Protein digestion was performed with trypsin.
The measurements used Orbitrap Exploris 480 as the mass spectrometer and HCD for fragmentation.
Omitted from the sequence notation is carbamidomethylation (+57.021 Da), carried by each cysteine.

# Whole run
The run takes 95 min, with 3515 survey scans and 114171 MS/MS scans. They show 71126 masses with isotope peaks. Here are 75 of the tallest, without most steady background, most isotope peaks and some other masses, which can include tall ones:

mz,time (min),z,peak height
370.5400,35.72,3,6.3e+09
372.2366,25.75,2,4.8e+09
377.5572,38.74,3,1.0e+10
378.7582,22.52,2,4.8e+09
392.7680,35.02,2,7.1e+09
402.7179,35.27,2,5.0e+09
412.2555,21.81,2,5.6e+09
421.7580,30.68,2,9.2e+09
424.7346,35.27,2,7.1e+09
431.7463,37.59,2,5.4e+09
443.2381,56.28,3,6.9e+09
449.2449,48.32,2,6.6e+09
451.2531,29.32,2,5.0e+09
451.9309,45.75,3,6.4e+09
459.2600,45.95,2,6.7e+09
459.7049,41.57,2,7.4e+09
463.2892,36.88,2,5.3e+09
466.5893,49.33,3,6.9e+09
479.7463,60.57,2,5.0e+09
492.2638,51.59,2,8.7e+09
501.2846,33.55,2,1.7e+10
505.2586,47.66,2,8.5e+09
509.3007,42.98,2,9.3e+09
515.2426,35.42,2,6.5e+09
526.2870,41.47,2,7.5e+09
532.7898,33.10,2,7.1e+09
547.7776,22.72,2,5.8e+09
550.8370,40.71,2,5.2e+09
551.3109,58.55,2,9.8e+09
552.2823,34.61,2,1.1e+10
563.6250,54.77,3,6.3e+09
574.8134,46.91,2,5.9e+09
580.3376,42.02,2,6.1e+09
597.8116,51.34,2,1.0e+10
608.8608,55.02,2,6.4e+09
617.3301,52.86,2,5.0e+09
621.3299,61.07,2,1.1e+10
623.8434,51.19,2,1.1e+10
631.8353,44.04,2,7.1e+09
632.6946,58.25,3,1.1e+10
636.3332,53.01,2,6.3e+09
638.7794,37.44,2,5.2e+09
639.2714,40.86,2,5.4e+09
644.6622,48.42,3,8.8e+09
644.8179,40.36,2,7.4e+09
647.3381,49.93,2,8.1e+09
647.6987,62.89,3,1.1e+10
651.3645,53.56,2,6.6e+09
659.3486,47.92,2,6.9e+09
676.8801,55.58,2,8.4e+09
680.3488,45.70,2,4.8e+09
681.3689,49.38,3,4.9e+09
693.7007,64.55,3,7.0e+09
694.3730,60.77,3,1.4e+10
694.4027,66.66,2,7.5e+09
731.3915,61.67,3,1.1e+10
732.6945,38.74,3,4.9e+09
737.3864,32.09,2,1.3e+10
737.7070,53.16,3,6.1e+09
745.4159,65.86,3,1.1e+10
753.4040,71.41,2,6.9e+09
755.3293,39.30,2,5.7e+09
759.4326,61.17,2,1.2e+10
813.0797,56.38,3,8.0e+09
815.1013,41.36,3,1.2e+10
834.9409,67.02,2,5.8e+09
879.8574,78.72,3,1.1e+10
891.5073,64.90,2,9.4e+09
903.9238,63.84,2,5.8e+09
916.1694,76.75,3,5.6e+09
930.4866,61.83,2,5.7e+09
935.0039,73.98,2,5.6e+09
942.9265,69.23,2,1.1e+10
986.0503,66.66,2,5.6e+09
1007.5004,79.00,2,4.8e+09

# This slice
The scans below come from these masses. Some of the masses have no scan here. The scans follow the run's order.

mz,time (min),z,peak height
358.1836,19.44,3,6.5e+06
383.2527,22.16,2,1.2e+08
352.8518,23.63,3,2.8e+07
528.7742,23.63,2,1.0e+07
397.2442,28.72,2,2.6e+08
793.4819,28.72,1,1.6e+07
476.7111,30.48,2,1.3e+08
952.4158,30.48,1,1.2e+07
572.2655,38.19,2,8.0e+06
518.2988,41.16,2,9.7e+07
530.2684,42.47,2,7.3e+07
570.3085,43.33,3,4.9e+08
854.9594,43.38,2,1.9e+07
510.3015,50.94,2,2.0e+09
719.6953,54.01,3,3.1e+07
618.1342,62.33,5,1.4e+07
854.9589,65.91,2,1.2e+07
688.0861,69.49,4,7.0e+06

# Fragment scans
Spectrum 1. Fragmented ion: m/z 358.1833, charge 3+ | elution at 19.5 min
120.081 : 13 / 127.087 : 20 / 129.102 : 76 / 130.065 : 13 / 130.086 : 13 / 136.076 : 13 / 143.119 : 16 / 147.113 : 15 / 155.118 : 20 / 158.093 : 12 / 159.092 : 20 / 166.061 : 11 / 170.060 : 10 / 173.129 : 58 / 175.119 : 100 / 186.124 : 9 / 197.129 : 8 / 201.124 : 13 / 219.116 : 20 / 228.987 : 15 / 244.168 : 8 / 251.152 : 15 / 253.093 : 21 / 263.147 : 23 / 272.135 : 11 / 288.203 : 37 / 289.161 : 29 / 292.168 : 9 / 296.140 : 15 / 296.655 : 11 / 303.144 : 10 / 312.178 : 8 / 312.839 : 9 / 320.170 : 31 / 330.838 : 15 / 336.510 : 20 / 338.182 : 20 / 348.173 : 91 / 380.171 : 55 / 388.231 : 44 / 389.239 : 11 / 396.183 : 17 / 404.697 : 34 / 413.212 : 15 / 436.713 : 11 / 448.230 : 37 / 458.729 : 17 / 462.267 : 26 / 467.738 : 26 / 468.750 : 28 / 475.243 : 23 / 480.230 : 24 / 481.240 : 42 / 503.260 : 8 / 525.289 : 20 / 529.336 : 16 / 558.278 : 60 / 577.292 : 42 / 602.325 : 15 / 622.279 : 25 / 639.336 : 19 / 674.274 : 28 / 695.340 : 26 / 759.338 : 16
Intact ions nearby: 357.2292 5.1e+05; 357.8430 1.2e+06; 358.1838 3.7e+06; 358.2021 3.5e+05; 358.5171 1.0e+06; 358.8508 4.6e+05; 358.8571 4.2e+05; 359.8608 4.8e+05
Marked peaks: 175.12 (y1 +R); 312.18 (y2 +H); 475.24 (y3 +Y); 622.28 (y4 +M[Oxidation]); 759.34 (y5 +H); 380.17 (y5²⁺); 436.71 (y6²⁺ +L); 480.23 (y7²⁺ +S); 201.12 (b2 +IS); 158.09 (y1-NH3); 558.28 (y4-CH4SO); 695.34 (y5-CH4SO); 348.17 (y5-CH4SO²⁺); 448.23 (y7-CH4SO²⁺); 173.13 (a2); 320.17 (SLH-H2O internal); 338.18 (SLH internal); 136.08 (immonium Y)
Leading candidate: ISLHM[Oxidation]YHR
ID confidence: 99%

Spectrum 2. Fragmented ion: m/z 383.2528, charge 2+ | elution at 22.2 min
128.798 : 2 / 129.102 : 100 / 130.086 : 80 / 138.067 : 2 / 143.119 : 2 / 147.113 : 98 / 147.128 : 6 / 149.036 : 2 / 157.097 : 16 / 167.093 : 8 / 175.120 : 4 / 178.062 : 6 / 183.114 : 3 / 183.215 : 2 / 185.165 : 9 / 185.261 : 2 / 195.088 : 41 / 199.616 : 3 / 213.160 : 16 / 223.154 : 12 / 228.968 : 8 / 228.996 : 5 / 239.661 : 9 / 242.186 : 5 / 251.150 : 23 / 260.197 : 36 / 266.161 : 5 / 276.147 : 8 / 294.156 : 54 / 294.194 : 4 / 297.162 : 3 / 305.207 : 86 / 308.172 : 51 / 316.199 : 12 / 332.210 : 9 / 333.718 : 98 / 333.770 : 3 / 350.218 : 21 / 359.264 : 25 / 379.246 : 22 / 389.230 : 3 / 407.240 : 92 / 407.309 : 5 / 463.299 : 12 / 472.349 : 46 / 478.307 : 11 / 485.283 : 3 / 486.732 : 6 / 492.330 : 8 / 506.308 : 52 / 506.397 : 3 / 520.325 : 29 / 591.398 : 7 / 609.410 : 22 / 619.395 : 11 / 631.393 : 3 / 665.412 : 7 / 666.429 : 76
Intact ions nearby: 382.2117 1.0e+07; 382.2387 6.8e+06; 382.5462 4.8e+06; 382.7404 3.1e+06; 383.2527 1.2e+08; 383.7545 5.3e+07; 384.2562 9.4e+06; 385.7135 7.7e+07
Marked peaks: 147.11 (y1 +K); 260.20 (y2 +L); 359.26 (y3 +V); 472.35 (y4 +L); 609.41 (y5 +H); 305.21 (y5²⁺); 666.43 (y6 +G); 333.72 (y6²⁺); 157.10 (b2 +VG); 294.16 (b3 +H); 407.24 (b4 +L); 506.31 (b5 +V); 619.40 (b6 +L); 130.09 (y1-NH3); 242.19 (y2-H2O); 276.15 (b3-H2O); 389.23 (b4-H2O); 129.10 (a2); 266.16 (a3); 379.25 (a4); 591.40 (a6); 167.09 (GH-CO internal); 185.17 (LV-CO internal); 195.09 (GH internal); 213.16 (LV internal); 223.15 (HL-CO internal); 251.15 (HL internal); 308.17 (GHL internal); 350.22 (HLV internal)
Leading candidate: VGHLVLK
ID confidence: 99%

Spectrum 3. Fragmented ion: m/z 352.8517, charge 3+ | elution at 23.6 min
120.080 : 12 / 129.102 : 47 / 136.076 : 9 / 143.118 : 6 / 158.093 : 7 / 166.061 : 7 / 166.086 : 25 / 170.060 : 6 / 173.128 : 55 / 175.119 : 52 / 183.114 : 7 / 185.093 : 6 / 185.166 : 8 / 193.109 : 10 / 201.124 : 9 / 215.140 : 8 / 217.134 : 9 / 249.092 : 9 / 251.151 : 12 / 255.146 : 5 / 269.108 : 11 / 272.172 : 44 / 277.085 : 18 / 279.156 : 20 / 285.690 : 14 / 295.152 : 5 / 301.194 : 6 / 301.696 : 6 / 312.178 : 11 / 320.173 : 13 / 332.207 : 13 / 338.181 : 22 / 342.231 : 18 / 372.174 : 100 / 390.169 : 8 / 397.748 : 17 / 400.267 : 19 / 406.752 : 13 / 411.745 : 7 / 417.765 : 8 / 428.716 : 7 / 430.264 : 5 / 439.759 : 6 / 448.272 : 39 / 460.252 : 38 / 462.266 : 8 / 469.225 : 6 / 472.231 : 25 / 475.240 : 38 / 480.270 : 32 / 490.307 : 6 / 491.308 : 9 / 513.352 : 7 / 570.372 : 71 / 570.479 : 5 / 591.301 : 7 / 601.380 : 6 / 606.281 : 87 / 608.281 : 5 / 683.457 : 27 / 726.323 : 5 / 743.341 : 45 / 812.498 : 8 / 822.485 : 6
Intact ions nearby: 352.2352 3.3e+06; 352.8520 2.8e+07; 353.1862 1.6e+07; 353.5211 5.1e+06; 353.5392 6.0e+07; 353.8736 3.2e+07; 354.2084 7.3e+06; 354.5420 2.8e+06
Compared with scan 1, this peptide measures about 15.99 Da lighter. Shared peaks include scan 1's b2, y1, y2 and y3. Shifted by that mass, divided by the ion's charge: that scan's y4 to 606.28, y5 to 743.34, y5²⁺ to 372.17, y6²⁺ to 428.72, y7²⁺ to 472.23.
Marked peaks: 175.12 (y1 +R); 312.18 (y2 +H); 475.24 (y3 +Y); 606.28 (y4 +M); 743.34 (y5 +H); 372.17 (y5²⁺); 428.72 (y6²⁺ +L); 472.23 (y7²⁺ +S); 201.12 (b2 +IS); 158.09 (y1-NH3); 295.15 (y2-NH3); 183.11 (b2-H2O); 217.13 (b4-H2O²⁺); 173.13 (a2); 320.17 (SLH-H2O internal); 338.18 (SLH internal); 469.23 (SLHM internal); 136.08 (immonium Y)
Leading candidate: ISLHMYHR
ID confidence: 99%
Probable co-eluting peptide: VM[Oxidation]EIGLKPR, charge 3, m/z 353.54; its peaks: 272.17 (y2); 400.27 (y3); 513.35 (y4); 570.37 (y5); 683.46 (y6); 812.50 (y7)

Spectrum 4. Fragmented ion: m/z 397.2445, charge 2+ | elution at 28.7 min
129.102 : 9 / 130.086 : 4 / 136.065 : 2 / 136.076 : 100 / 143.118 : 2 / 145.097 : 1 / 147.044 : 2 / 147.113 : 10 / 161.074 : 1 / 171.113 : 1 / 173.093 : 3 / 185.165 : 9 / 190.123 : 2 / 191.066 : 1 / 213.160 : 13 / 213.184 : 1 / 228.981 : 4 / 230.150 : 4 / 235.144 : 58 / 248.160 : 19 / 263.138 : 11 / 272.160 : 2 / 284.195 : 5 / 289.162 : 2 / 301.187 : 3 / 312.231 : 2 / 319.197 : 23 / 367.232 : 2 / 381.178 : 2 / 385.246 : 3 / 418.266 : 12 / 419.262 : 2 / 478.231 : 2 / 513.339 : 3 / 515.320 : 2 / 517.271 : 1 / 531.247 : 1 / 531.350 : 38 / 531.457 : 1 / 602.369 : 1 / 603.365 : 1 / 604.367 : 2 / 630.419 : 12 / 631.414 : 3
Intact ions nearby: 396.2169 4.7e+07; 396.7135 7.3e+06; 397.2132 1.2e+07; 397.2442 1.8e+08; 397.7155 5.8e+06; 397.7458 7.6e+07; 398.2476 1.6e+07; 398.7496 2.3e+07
Marked peaks: 147.11 (y1 +K); 248.16 (y2 +T); 319.20 (y3 +A); 418.27 (y4 +V); 531.35 (y5 +L); 630.42 (y6 +V); 263.14 (b2 +YV); 129.10 (y1-H2O); 130.09 (y1-NH3); 230.15 (y2-H2O); 301.19 (y3-H2O); 513.34 (y5-H2O); 235.14 (a2); 143.12 (VA-CO internal); 145.10 (AT-CO internal); 171.11 (VA internal); 173.09 (AT internal); 185.17 (VL-CO internal); 213.16 (VL internal); 272.16 (VAT internal); 284.20 (LVA internal); 312.23 (VLV internal); 385.25 (LVAT internal); 136.08 (immonium Y)
Leading candidate: YVLVATK
ID confidence: 99%

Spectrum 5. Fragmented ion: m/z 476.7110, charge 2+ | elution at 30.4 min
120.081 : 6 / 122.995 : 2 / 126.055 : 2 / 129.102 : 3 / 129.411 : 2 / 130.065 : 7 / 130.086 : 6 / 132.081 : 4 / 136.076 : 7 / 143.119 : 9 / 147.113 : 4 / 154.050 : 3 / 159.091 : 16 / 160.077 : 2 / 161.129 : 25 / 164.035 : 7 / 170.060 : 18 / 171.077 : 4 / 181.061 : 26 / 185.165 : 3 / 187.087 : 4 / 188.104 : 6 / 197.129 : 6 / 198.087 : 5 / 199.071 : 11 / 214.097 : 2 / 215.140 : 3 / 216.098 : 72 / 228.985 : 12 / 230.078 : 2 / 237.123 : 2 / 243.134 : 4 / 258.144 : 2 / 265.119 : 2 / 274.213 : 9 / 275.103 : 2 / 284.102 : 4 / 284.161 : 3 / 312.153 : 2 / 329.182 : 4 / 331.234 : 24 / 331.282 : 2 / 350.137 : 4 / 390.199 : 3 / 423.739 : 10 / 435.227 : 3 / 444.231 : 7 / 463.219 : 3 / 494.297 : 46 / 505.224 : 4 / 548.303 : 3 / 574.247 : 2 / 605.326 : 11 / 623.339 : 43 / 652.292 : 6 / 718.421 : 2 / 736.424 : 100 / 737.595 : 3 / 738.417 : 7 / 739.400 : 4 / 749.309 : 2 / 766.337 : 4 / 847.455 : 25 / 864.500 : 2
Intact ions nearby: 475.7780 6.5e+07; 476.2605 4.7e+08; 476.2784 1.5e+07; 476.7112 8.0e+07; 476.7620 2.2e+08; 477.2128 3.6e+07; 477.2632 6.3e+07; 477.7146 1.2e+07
Marked peaks: 147.11 (y1 +K); 390.20 (y3 +NE); 505.22 (y4 +D); 652.29 (y5 +F); 766.34 (y6 +N); 129.10 (y1-H2O); 130.09 (y1-NH3); 258.14 (y2-H2O); 749.31 (y6-NH3); 284.10 (b2-NH3); 120.08 (immonium F); 159.09 (immonium W)
Leading candidate: WNFDNEK
ID confidence: 90%

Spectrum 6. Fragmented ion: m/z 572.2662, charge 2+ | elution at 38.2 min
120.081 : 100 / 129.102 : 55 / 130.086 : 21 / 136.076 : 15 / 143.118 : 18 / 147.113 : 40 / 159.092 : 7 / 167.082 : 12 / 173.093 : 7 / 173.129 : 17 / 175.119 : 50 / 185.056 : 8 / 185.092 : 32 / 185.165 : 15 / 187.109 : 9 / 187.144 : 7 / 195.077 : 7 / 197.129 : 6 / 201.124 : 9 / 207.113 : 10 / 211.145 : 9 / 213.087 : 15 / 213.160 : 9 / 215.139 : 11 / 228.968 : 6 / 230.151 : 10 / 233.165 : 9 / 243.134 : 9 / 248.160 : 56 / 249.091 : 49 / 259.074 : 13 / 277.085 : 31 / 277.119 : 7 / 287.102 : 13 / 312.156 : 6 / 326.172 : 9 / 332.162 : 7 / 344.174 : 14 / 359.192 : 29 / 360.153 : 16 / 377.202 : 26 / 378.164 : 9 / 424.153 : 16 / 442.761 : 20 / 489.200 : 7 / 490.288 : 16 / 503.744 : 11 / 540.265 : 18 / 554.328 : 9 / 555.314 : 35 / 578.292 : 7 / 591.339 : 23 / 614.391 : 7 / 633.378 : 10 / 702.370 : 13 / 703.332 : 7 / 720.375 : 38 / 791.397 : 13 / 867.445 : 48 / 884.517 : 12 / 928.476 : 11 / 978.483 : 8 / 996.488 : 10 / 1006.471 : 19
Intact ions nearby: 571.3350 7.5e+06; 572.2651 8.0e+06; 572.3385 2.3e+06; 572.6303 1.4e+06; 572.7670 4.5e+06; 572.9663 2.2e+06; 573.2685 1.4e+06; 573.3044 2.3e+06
Marked peaks: 147.11 (y1 +K); 248.16 (y2 +T); 377.20 (y3 +E); 490.29 (y4 +I); 591.34 (y5 +T); 720.38 (y6 +E); 867.45 (y7 +F); 996.49 (y8 +E); 277.09 (b2 +M[Oxidation]E); 424.15 (b3 +F); 129.10 (y1-H2O); 130.09 (y1-NH3); 230.15 (y2-H2O); 359.19 (y3-H2O); 702.37 (y6-H2O); 978.48 (y8-H2O); 213.09 (b2-CH4SO); 259.07 (b2-H2O); 360.15 (b3-CH4SO); 489.20 (b4-CH4SO); 703.33 (b6-CH4SO); 249.09 (a2); 540.27 (precursor-CH4SO²⁺); 187.14 (TI-CO internal); 197.13 (TI-H2O internal); 215.14 (TI internal); 243.13 (IE internal); 277.12 (EF internal); 378.16 (FET internal); 120.08 (immonium F)
Leading candidate: M[Oxidation]EFETIETK
ID confidence: 99%

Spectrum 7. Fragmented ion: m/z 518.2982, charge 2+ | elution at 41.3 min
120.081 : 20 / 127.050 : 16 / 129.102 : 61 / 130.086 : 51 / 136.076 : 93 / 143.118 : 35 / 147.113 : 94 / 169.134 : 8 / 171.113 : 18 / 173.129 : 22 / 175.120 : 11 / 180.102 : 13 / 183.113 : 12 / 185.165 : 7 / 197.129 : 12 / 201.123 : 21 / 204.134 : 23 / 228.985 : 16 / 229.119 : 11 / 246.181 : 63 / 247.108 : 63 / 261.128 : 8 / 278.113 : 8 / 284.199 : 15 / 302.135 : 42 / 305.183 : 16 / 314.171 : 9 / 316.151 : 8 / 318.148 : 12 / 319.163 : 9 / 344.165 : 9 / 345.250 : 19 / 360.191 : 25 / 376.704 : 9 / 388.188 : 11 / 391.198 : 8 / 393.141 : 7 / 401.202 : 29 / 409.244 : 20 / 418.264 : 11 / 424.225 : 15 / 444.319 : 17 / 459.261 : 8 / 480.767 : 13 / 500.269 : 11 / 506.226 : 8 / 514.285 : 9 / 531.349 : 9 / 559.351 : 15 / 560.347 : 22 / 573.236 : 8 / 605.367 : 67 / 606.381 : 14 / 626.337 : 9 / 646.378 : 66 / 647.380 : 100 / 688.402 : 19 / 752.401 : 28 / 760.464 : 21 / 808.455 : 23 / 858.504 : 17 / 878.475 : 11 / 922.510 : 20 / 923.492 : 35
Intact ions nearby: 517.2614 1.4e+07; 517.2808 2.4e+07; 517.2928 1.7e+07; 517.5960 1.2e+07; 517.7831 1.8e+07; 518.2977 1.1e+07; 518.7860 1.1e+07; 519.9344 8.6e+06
Marked peaks: 147.11 (y1 +K); 246.18 (y2 +V); 409.24 (y3 +Y); 605.37 (y5 +PV); 752.40 (y6 +M[Oxidation]); 376.70 (y6²⁺); 922.51 (y8 +GI); 171.11 (b2 +LG); 284.20 (b3 +I); 129.10 (y1-H2O); 130.09 (y1-NH3); 688.40 (y6-CH4SO); 858.50 (y8-CH4SO); 143.12 (a2); 318.15 (GIM[Oxidation] internal); 344.17 (M[Oxidation]PV internal); 360.19 (PVY internal); 459.26 (PVYV internal); 136.08 (immonium Y)
Leading candidate: LGIM[Oxidation]PVYVK
ID confidence: 99%

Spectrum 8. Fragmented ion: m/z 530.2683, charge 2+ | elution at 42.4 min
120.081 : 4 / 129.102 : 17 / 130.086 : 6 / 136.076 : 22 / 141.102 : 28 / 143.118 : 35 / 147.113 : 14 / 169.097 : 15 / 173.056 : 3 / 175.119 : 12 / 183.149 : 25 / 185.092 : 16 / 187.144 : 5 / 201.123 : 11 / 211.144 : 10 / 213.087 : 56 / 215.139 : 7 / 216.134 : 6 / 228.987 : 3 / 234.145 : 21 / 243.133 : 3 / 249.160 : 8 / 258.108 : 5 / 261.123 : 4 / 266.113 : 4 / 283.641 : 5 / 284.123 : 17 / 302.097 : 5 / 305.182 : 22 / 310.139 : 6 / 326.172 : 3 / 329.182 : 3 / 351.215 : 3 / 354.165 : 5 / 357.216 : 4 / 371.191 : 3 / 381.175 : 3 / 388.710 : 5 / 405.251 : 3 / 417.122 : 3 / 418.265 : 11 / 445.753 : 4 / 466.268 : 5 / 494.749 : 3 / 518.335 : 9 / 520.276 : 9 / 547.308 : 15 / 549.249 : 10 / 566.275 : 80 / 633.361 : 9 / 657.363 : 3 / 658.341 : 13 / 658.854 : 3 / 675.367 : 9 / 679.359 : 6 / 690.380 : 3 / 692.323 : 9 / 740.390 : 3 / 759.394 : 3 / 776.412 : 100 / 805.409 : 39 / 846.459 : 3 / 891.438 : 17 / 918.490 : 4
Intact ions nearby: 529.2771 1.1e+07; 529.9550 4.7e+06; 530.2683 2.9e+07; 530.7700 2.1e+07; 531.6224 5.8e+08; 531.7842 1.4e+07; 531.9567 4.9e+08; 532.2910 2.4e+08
Marked peaks: 175.12 (y1 +R); 566.28 (y4 +PYM); 283.64 (y4²⁺); 679.36 (y5 +I); 776.41 (y6 +P); 388.71 (y6²⁺); 891.44 (y7 +D); 494.75 (y8²⁺ +P); 169.10 (b2 +AP); 284.12 (b3 +D); 381.18 (b4 +P); 549.25 (y4-NH3); 266.11 (b3-H2O); 141.10 (a2); 183.15 (PI-CO internal); 185.09 (PD-CO internal); 211.14 (PI internal); 213.09 (PD internal); 261.12 (PY internal); 310.14 (PDP internal); 326.17 (DPI internal); 520.28 (PDPIP internal); 136.08 (immonium Y)
Leading candidate: APDPIPYMR
ID confidence: 99%

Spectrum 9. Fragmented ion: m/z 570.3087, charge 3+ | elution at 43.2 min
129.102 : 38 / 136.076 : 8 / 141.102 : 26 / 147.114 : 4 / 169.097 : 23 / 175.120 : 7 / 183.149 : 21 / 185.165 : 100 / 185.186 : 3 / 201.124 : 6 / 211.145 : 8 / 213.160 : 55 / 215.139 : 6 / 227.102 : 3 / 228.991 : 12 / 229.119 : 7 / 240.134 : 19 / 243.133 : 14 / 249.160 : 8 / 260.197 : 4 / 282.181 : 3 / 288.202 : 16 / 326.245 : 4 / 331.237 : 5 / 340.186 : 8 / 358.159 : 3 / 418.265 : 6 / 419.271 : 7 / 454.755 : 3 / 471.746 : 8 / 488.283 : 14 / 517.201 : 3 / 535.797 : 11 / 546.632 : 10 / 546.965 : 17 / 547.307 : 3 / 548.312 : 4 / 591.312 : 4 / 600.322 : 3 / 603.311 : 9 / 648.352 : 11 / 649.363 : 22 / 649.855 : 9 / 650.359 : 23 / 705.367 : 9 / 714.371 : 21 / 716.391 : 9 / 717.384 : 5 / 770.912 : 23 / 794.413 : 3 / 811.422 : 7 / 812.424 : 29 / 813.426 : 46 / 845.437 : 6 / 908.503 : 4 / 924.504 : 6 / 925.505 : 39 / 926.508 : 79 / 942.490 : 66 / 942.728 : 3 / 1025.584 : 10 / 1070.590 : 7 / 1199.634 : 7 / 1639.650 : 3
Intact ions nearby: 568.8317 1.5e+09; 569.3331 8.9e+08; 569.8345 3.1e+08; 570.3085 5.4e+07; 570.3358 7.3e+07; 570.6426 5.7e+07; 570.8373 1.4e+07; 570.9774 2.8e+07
Marked peaks: 175.12 (y1 +R); 288.20 (y2 +I); 488.28 (y4 +AE); 603.31 (y5 +D); 716.39 (y6 +L); 845.44 (y7 +E); 942.49 (y8 +P); 471.75 (y8²⁺); 1070.59 (y9 +K); 535.80 (y9²⁺); 1199.63 (y10 +E); 600.32 (y10²⁺); 649.86 (y11²⁺ +V); 714.37 (y12²⁺ +E); 770.91 (y13²⁺ +L); 546.63 (y14³⁺ +P); 169.10 (b2 +AP); 282.18 (b3 +L); 591.31 (y10-H2O²⁺); 705.37 (y12-H2O²⁺); 141.10 (a2); 340.19 (PLE internal); 358.16 (EVE internal); 546.97 (y14³⁺+i)
Leading candidate: APLEVEKPELDAEIR
ID confidence: 99%

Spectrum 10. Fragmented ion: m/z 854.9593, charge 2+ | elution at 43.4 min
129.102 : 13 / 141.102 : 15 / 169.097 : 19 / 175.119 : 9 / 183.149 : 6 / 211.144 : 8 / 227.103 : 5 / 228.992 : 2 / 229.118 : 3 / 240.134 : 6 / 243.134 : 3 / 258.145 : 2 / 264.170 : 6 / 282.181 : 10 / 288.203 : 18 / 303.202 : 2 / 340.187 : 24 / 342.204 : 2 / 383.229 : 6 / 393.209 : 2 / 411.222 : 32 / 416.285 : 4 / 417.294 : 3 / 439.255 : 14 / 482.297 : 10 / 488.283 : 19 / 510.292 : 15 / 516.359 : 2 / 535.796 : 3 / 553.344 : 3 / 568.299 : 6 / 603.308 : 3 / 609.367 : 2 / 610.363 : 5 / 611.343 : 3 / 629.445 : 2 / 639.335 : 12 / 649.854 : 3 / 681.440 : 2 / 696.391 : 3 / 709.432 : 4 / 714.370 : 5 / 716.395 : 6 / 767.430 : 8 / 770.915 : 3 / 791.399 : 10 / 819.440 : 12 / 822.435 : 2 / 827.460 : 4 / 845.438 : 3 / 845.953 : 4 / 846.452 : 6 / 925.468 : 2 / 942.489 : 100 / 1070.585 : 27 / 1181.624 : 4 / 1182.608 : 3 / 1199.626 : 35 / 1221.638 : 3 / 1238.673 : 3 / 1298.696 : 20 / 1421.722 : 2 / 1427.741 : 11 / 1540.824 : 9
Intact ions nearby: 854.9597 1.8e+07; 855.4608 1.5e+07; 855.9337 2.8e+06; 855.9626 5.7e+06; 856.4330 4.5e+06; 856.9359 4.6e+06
The same neutral mass as scan 9, in a different charge state and at about the same time. The peaks in common include scan 9's y7, y8, y9, y9²⁺, y10, y11²⁺, y12²⁺ and y13²⁺.
Marked peaks: 175.12 (y1 +R); 288.20 (y2 +I); 488.28 (y4 +AE); 603.31 (y5 +D); 716.40 (y6 +L); 845.44 (y7 +E); 942.49 (y8 +P); 1070.59 (y9 +K); 535.80 (y9²⁺); 1199.63 (y10 +E); 1298.70 (y11 +V); 649.85 (y11²⁺); 1427.74 (y12 +E); 714.37 (y12²⁺); 1540.82 (y13 +L); 770.92 (y13²⁺); 819.44 (y14²⁺ +P); 169.10 (b2 +AP); 282.18 (b3 +L); 411.22 (b4 +E); 510.29 (b5 +V); 639.34 (b6 +E); 767.43 (b7 +K); 1221.64 (b11); 1421.72 (b13 +AE); 925.47 (y8-NH3); 1181.62 (y10-H2O); 1182.61 (y10-NH3); 264.17 (b3-H2O); 393.21 (b4-H2O); 141.10 (a2); 383.23 (a4); 482.30 (a5); 611.34 (a6); 845.95 (precursor-H2O²⁺); 846.45 (precursor-NH3²⁺); 183.15 (PL-CO internal); 211.14 (PL internal); 227.10 (PE internal); 229.12 (EV internal); 240.13 (EK-H2O internal); 243.13 (LE internal); 258.15 (EK internal); 340.19 (PLE internal); 342.20 (LEV internal); 439.26 (PLEV internal); 568.30 (PLEVE internal); 696.39 (PLEVEK internal)
Leading candidate: APLEVEKPELDAEIR
ID confidence: 99%

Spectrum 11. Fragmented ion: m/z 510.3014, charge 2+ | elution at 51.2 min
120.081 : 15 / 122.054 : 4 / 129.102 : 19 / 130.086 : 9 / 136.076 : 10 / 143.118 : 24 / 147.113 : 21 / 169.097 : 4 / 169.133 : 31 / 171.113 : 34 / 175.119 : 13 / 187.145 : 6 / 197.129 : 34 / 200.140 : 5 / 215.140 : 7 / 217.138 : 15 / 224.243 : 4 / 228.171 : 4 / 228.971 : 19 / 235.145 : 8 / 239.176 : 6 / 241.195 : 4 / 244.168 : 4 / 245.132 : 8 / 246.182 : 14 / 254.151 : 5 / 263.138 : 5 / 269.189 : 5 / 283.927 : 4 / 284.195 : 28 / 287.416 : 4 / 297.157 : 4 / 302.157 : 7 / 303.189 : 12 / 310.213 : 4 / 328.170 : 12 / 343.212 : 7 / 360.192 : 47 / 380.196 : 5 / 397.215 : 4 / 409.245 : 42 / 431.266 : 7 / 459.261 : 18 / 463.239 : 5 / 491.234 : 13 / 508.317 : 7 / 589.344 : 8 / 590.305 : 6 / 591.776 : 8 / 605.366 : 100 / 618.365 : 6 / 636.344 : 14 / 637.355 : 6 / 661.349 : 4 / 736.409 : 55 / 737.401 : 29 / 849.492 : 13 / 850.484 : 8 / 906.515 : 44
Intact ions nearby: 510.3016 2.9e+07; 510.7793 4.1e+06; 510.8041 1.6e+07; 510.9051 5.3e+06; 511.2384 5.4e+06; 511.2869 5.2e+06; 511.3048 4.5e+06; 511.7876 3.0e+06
Compared with scan 7, the neutral mass is about 15.99 Da lighter. Shared peaks include scan 7's b2, b3, y1, y2, y3 and y5. Shifted by that mass: that scan's y6 to 736.41, y8 to 906.52.
Marked peaks: 147.11 (y1 +K); 246.18 (y2 +V); 409.25 (y3 +Y); 508.32 (y4 +V); 605.37 (y5 +P); 303.19 (y5²⁺); 736.41 (y6 +M); 849.49 (y7 +I); 906.52 (y8 +G); 171.11 (b2 +LG); 284.20 (b3 +I); 129.10 (y1-H2O); 130.09 (y1-NH3); 228.17 (y2-H2O); 360.19 (y6-NH3²⁺); 143.12 (a2); 169.13 (PV-CO internal); 197.13 (PV internal); 217.14 (IM-CO internal); 235.15 (VY-CO internal); 245.13 (IM internal); 263.14 (VY internal); 328.17 (MPV internal); 459.26 (PVYV internal); 491.23 (MPVY internal); 136.08 (immonium Y)
Leading candidate: LGIMPVYVK
ID confidence: 99%

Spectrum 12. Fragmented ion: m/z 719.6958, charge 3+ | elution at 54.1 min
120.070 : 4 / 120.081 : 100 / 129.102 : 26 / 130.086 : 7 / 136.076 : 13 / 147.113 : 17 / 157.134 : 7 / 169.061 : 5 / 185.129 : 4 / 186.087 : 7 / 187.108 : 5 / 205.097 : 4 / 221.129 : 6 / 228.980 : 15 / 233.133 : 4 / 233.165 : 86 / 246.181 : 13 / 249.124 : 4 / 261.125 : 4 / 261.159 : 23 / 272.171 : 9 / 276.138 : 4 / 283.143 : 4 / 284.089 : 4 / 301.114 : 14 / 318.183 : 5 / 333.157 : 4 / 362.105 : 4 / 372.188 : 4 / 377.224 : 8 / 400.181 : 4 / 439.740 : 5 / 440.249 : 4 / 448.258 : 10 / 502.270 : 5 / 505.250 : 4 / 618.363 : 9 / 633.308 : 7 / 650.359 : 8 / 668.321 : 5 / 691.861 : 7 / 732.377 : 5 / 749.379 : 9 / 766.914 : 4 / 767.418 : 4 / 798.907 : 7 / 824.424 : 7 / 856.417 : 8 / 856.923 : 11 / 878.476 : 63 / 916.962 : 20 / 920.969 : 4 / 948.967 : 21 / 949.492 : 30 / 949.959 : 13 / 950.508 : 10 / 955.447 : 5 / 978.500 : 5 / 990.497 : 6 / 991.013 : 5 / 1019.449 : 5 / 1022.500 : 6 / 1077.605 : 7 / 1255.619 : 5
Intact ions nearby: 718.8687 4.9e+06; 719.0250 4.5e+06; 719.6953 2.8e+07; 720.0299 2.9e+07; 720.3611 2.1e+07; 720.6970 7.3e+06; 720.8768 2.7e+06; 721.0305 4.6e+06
Marked peaks: 147.11 (y1 +K); 246.18 (y2 +V); 377.22 (y3 +M); 448.26 (y4 +A); 618.36 (y6 +GL); 878.48 (y8 +PY); 439.74 (y8²⁺); 1077.61 (y10 +KA); 691.86 (y13²⁺ +GTM[Oxidation]); 749.38 (y14²⁺ +D); 798.91 (y15²⁺ +V); 856.42 (y16²⁺ +D); 948.97 (y18²⁺ +GQ); 1022.50 (y19²⁺ +F); 261.16 (b2 +LF); 318.18 (b3 +G); 129.10 (y1-H2O); 130.09 (y1-NH3); 766.91 (y15-CH4SO²⁺); 824.42 (y16-CH4SO²⁺); 916.96 (y18-CH4SO²⁺); 990.50 (y19-CH4SO²⁺); 233.17 (a2); 157.13 (LA-CO internal); 185.13 (LA internal); 186.09 (GQ internal); 205.10 (FG internal); 261.13 (PY internal); 276.14 (M[Oxidation]K internal); 301.11 (GQD internal); 333.16 (FGQ internal); 400.18 (GQDV internal); 633.31 (PYGLAM internal); 120.08 (immonium F); 136.08 (immonium Y); 767.42 (y15-CH4SO²⁺+i); 856.92 (y16²⁺+i)
Leading candidate: LFGQDVDGTM[Oxidation]KAPYGLAMVK
ID confidence: 99%

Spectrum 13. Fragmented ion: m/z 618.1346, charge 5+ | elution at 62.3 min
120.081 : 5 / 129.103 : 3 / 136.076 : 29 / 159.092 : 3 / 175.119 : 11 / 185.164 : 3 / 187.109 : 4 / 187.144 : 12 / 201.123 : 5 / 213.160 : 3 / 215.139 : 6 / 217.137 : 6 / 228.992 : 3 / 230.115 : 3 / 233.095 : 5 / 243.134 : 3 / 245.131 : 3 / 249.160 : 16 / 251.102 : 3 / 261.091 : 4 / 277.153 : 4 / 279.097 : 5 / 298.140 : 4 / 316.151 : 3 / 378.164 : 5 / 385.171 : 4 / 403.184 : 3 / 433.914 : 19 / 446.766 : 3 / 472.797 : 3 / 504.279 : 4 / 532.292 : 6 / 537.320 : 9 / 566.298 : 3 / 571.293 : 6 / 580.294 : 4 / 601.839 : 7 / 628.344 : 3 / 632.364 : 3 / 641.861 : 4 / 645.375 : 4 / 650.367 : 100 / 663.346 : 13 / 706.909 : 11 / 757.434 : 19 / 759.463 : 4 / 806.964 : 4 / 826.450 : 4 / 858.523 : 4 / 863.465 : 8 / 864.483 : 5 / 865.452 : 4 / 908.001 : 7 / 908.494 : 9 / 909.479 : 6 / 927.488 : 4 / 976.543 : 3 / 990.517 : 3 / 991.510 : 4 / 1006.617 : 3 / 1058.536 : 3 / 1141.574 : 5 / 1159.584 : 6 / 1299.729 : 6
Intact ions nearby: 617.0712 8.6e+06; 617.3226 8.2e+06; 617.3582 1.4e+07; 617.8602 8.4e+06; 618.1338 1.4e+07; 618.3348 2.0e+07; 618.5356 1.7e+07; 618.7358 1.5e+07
Marked peaks: 175.12 (y1 +R); 472.80 (y8²⁺); 537.32 (y9²⁺ +E); 601.84 (y10²⁺ +E); 1299.73 (y11 +P); 650.37 (y11²⁺); 433.91 (y11³⁺); 706.91 (y12²⁺ +I); 757.43 (y13²⁺ +T); 806.96 (y14²⁺ +V); 864.48 (y15²⁺ +D); 908.00 (y16²⁺ +S); 277.15 (b2 +YI); 826.45 (b7); 927.49 (b8 +T); 1058.54 (b9 +M); 1159.58 (b10 +T); 580.29 (b10²⁺); 641.86 (y11-NH3²⁺); 909.48 (b8-H2O); 1141.57 (b10-H2O); 571.29 (b10-H2O²⁺); 249.16 (a2); 187.14 (LT-CO internal); 201.12 (LS internal); 215.14 (LT internal); 233.10 (TM internal); 243.13 (IE internal); 298.14 (LSD-H2O internal); 316.15 (LSD internal); 403.18 (SDVT internal); 136.08 (immonium Y)
Leading candidate: YIELHGLTMTLSDVTIPEEATK[Methyl]K[Methyl]IAER
ID confidence: 50%
Competing matches: YIELHGLTMTLSDVTIPEEATK[Methyl]KIAE[Methyl]R (15%); YIELHGLTMTLSDVTIPEEATKK[Methyl]IAE[Methyl]R (15%)

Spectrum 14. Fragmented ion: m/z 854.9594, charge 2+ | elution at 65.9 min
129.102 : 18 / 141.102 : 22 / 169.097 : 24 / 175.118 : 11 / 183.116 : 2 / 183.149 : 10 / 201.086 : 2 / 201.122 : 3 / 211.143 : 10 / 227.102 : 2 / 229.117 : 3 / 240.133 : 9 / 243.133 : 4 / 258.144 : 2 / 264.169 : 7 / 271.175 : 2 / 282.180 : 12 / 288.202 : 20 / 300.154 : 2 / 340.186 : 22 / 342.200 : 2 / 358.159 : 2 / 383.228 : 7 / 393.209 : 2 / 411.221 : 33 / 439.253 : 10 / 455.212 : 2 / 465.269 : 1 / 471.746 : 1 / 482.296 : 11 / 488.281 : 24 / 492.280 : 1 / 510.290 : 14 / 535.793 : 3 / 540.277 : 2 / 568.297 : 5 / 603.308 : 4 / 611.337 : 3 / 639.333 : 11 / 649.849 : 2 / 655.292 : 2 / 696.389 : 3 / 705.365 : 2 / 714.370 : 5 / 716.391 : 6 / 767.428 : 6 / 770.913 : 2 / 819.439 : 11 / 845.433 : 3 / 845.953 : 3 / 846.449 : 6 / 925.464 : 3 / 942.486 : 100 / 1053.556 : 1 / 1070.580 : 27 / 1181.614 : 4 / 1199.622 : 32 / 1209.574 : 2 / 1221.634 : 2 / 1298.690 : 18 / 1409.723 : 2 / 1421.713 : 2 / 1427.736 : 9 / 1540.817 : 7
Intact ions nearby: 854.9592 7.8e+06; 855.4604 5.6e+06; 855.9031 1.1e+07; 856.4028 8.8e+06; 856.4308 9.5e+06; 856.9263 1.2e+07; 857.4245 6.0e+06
Same neutral mass as scan 9, at another charge, but 23 min later. The peaks in common include that scan's y8, y8²⁺, y9, y9²⁺, y10, y11²⁺, y12²⁺ and y13²⁺.
Marked peaks: 175.12 (y1 +R); 288.20 (y2 +I); 488.28 (y4 +AE); 603.31 (y5 +D); 716.39 (y6 +L); 845.43 (y7 +E); 942.49 (y8 +P); 471.75 (y8²⁺); 1070.58 (y9 +K); 535.79 (y9²⁺); 1199.62 (y10 +E); 1298.69 (y11 +V); 649.85 (y11²⁺); 1427.74 (y12 +E); 714.37 (y12²⁺); 1540.82 (y13 +L); 770.91 (y13²⁺); 819.44 (y14²⁺ +P); 169.10 (b2 +AP); 282.18 (b3 +L); 411.22 (b4 +E); 510.29 (b5 +V); 639.33 (b6 +E); 767.43 (b7 +K); 1221.63 (b11); 1421.71 (b13 +AE); 271.18 (y2-NH3); 925.46 (y8-NH3); 1053.56 (y9-NH3); 1181.61 (y10-H2O); 1409.72 (y12-H2O); 705.37 (y12-H2O²⁺); 264.17 (b3-H2O); 393.21 (b4-H2O); 492.28 (b5-H2O); 141.10 (a2); 383.23 (a4); 482.30 (a5); 611.34 (a6); 845.95 (precursor-H2O²⁺); 846.45 (precursor-NH3²⁺); 183.15 (PL-CO internal); 201.09 (AE internal); 201.12 (EV-CO internal); 211.14 (PL internal); 227.10 (PE internal); 229.12 (EV internal); 240.13 (EK-H2O internal); 243.13 (LE internal); 258.14 (EK internal); 300.15 (LDA internal); 340.19 (PLE internal); 342.20 (LEV internal); 358.16 (EVE internal); 439.25 (PLEV internal); 455.21 (PELD internal); 568.30 (PLEVE internal); 655.29 (PELDAE internal); 696.39 (PLEVEK internal)
Leading candidate: APLEVEKPELDAEIR
ID confidence: 99%

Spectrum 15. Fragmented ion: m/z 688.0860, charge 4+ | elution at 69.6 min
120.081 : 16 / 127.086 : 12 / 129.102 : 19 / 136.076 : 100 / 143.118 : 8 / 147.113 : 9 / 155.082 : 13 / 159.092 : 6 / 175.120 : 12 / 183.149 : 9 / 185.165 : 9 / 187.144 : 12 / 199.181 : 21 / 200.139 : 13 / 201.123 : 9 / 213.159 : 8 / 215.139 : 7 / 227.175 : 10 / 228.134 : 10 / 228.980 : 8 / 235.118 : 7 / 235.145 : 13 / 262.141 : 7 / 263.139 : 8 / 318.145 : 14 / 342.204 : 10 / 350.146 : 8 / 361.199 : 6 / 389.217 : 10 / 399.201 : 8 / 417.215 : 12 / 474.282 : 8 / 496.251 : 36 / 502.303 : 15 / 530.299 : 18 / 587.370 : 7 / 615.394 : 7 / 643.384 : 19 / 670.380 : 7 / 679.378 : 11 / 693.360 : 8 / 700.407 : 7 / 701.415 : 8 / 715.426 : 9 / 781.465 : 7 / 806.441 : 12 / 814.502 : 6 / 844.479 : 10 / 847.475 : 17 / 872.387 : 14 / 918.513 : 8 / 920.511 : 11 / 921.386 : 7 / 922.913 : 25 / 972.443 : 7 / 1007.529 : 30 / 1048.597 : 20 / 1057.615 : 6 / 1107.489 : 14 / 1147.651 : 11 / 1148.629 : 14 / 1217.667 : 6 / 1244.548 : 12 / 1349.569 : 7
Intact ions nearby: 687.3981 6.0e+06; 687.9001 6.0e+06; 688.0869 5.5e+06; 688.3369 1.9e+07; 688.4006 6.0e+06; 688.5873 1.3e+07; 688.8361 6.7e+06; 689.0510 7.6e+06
Marked peaks: 147.11 (y1 +K); 262.14 (y2 +D); 399.20 (y3 +H); 496.25 (y4 +P); 1107.49 (y8); 1244.55 (y9 +H); 872.39 (y13²⁺); 922.91 (y14²⁺ +T); 972.44 (y15²⁺ +V); 155.08 (b2 +GP); 318.15 (b3 +Y); 417.22 (b4 +V); 530.30 (b5 +I); 643.38 (b6 +I); 806.44 (b7 +Y); 129.10 (y1-H2O); 127.09 (a2); 389.22 (a4); 502.30 (a5); 185.17 (VI-CO internal); 199.18 (II-CO internal); 201.12 (VT internal); 213.16 (VI internal); 227.18 (II internal); 235.12 (PH internal); 235.15 (YV-CO internal); 263.14 (YV internal); 350.15 (PHD internal); 120.08 (immonium F); 136.08 (immonium Y); 159.09 (immonium W)
Leading candidate: GPYVIIYVTGQQWHWDFYPHDK
ID confidence: 99%

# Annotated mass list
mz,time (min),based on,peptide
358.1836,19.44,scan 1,ISLHM[Oxidation]YHR
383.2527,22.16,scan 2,VGHLVLK
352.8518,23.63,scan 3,ISLHMYHR
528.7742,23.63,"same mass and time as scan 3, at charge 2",ISLHMYHR
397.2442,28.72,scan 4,YVLVATK
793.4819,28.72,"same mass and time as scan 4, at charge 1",YVLVATK
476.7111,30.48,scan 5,WNFDNEK
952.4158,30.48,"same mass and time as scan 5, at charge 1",WNFDNEK
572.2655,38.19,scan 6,M[Oxidation]EFETIETK
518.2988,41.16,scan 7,LGIM[Oxidation]PVYVK
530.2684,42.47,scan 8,APDPIPYMR
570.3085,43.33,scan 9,APLEVEKPELDAEIR
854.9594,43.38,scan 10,APLEVEKPELDAEIR
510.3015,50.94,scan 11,LGIMPVYVK
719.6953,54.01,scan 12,LFGQDVDGTM[Oxidation]KAPYGLAMVK
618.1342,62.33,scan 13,YIELHGLTMTLSDVTIPEEATK[Methyl]K[Methyl]IAER (only a guess)
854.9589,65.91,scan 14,APLEVEKPELDAEIR
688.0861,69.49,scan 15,GPYVIIYVTGQQWHWDFYPHDK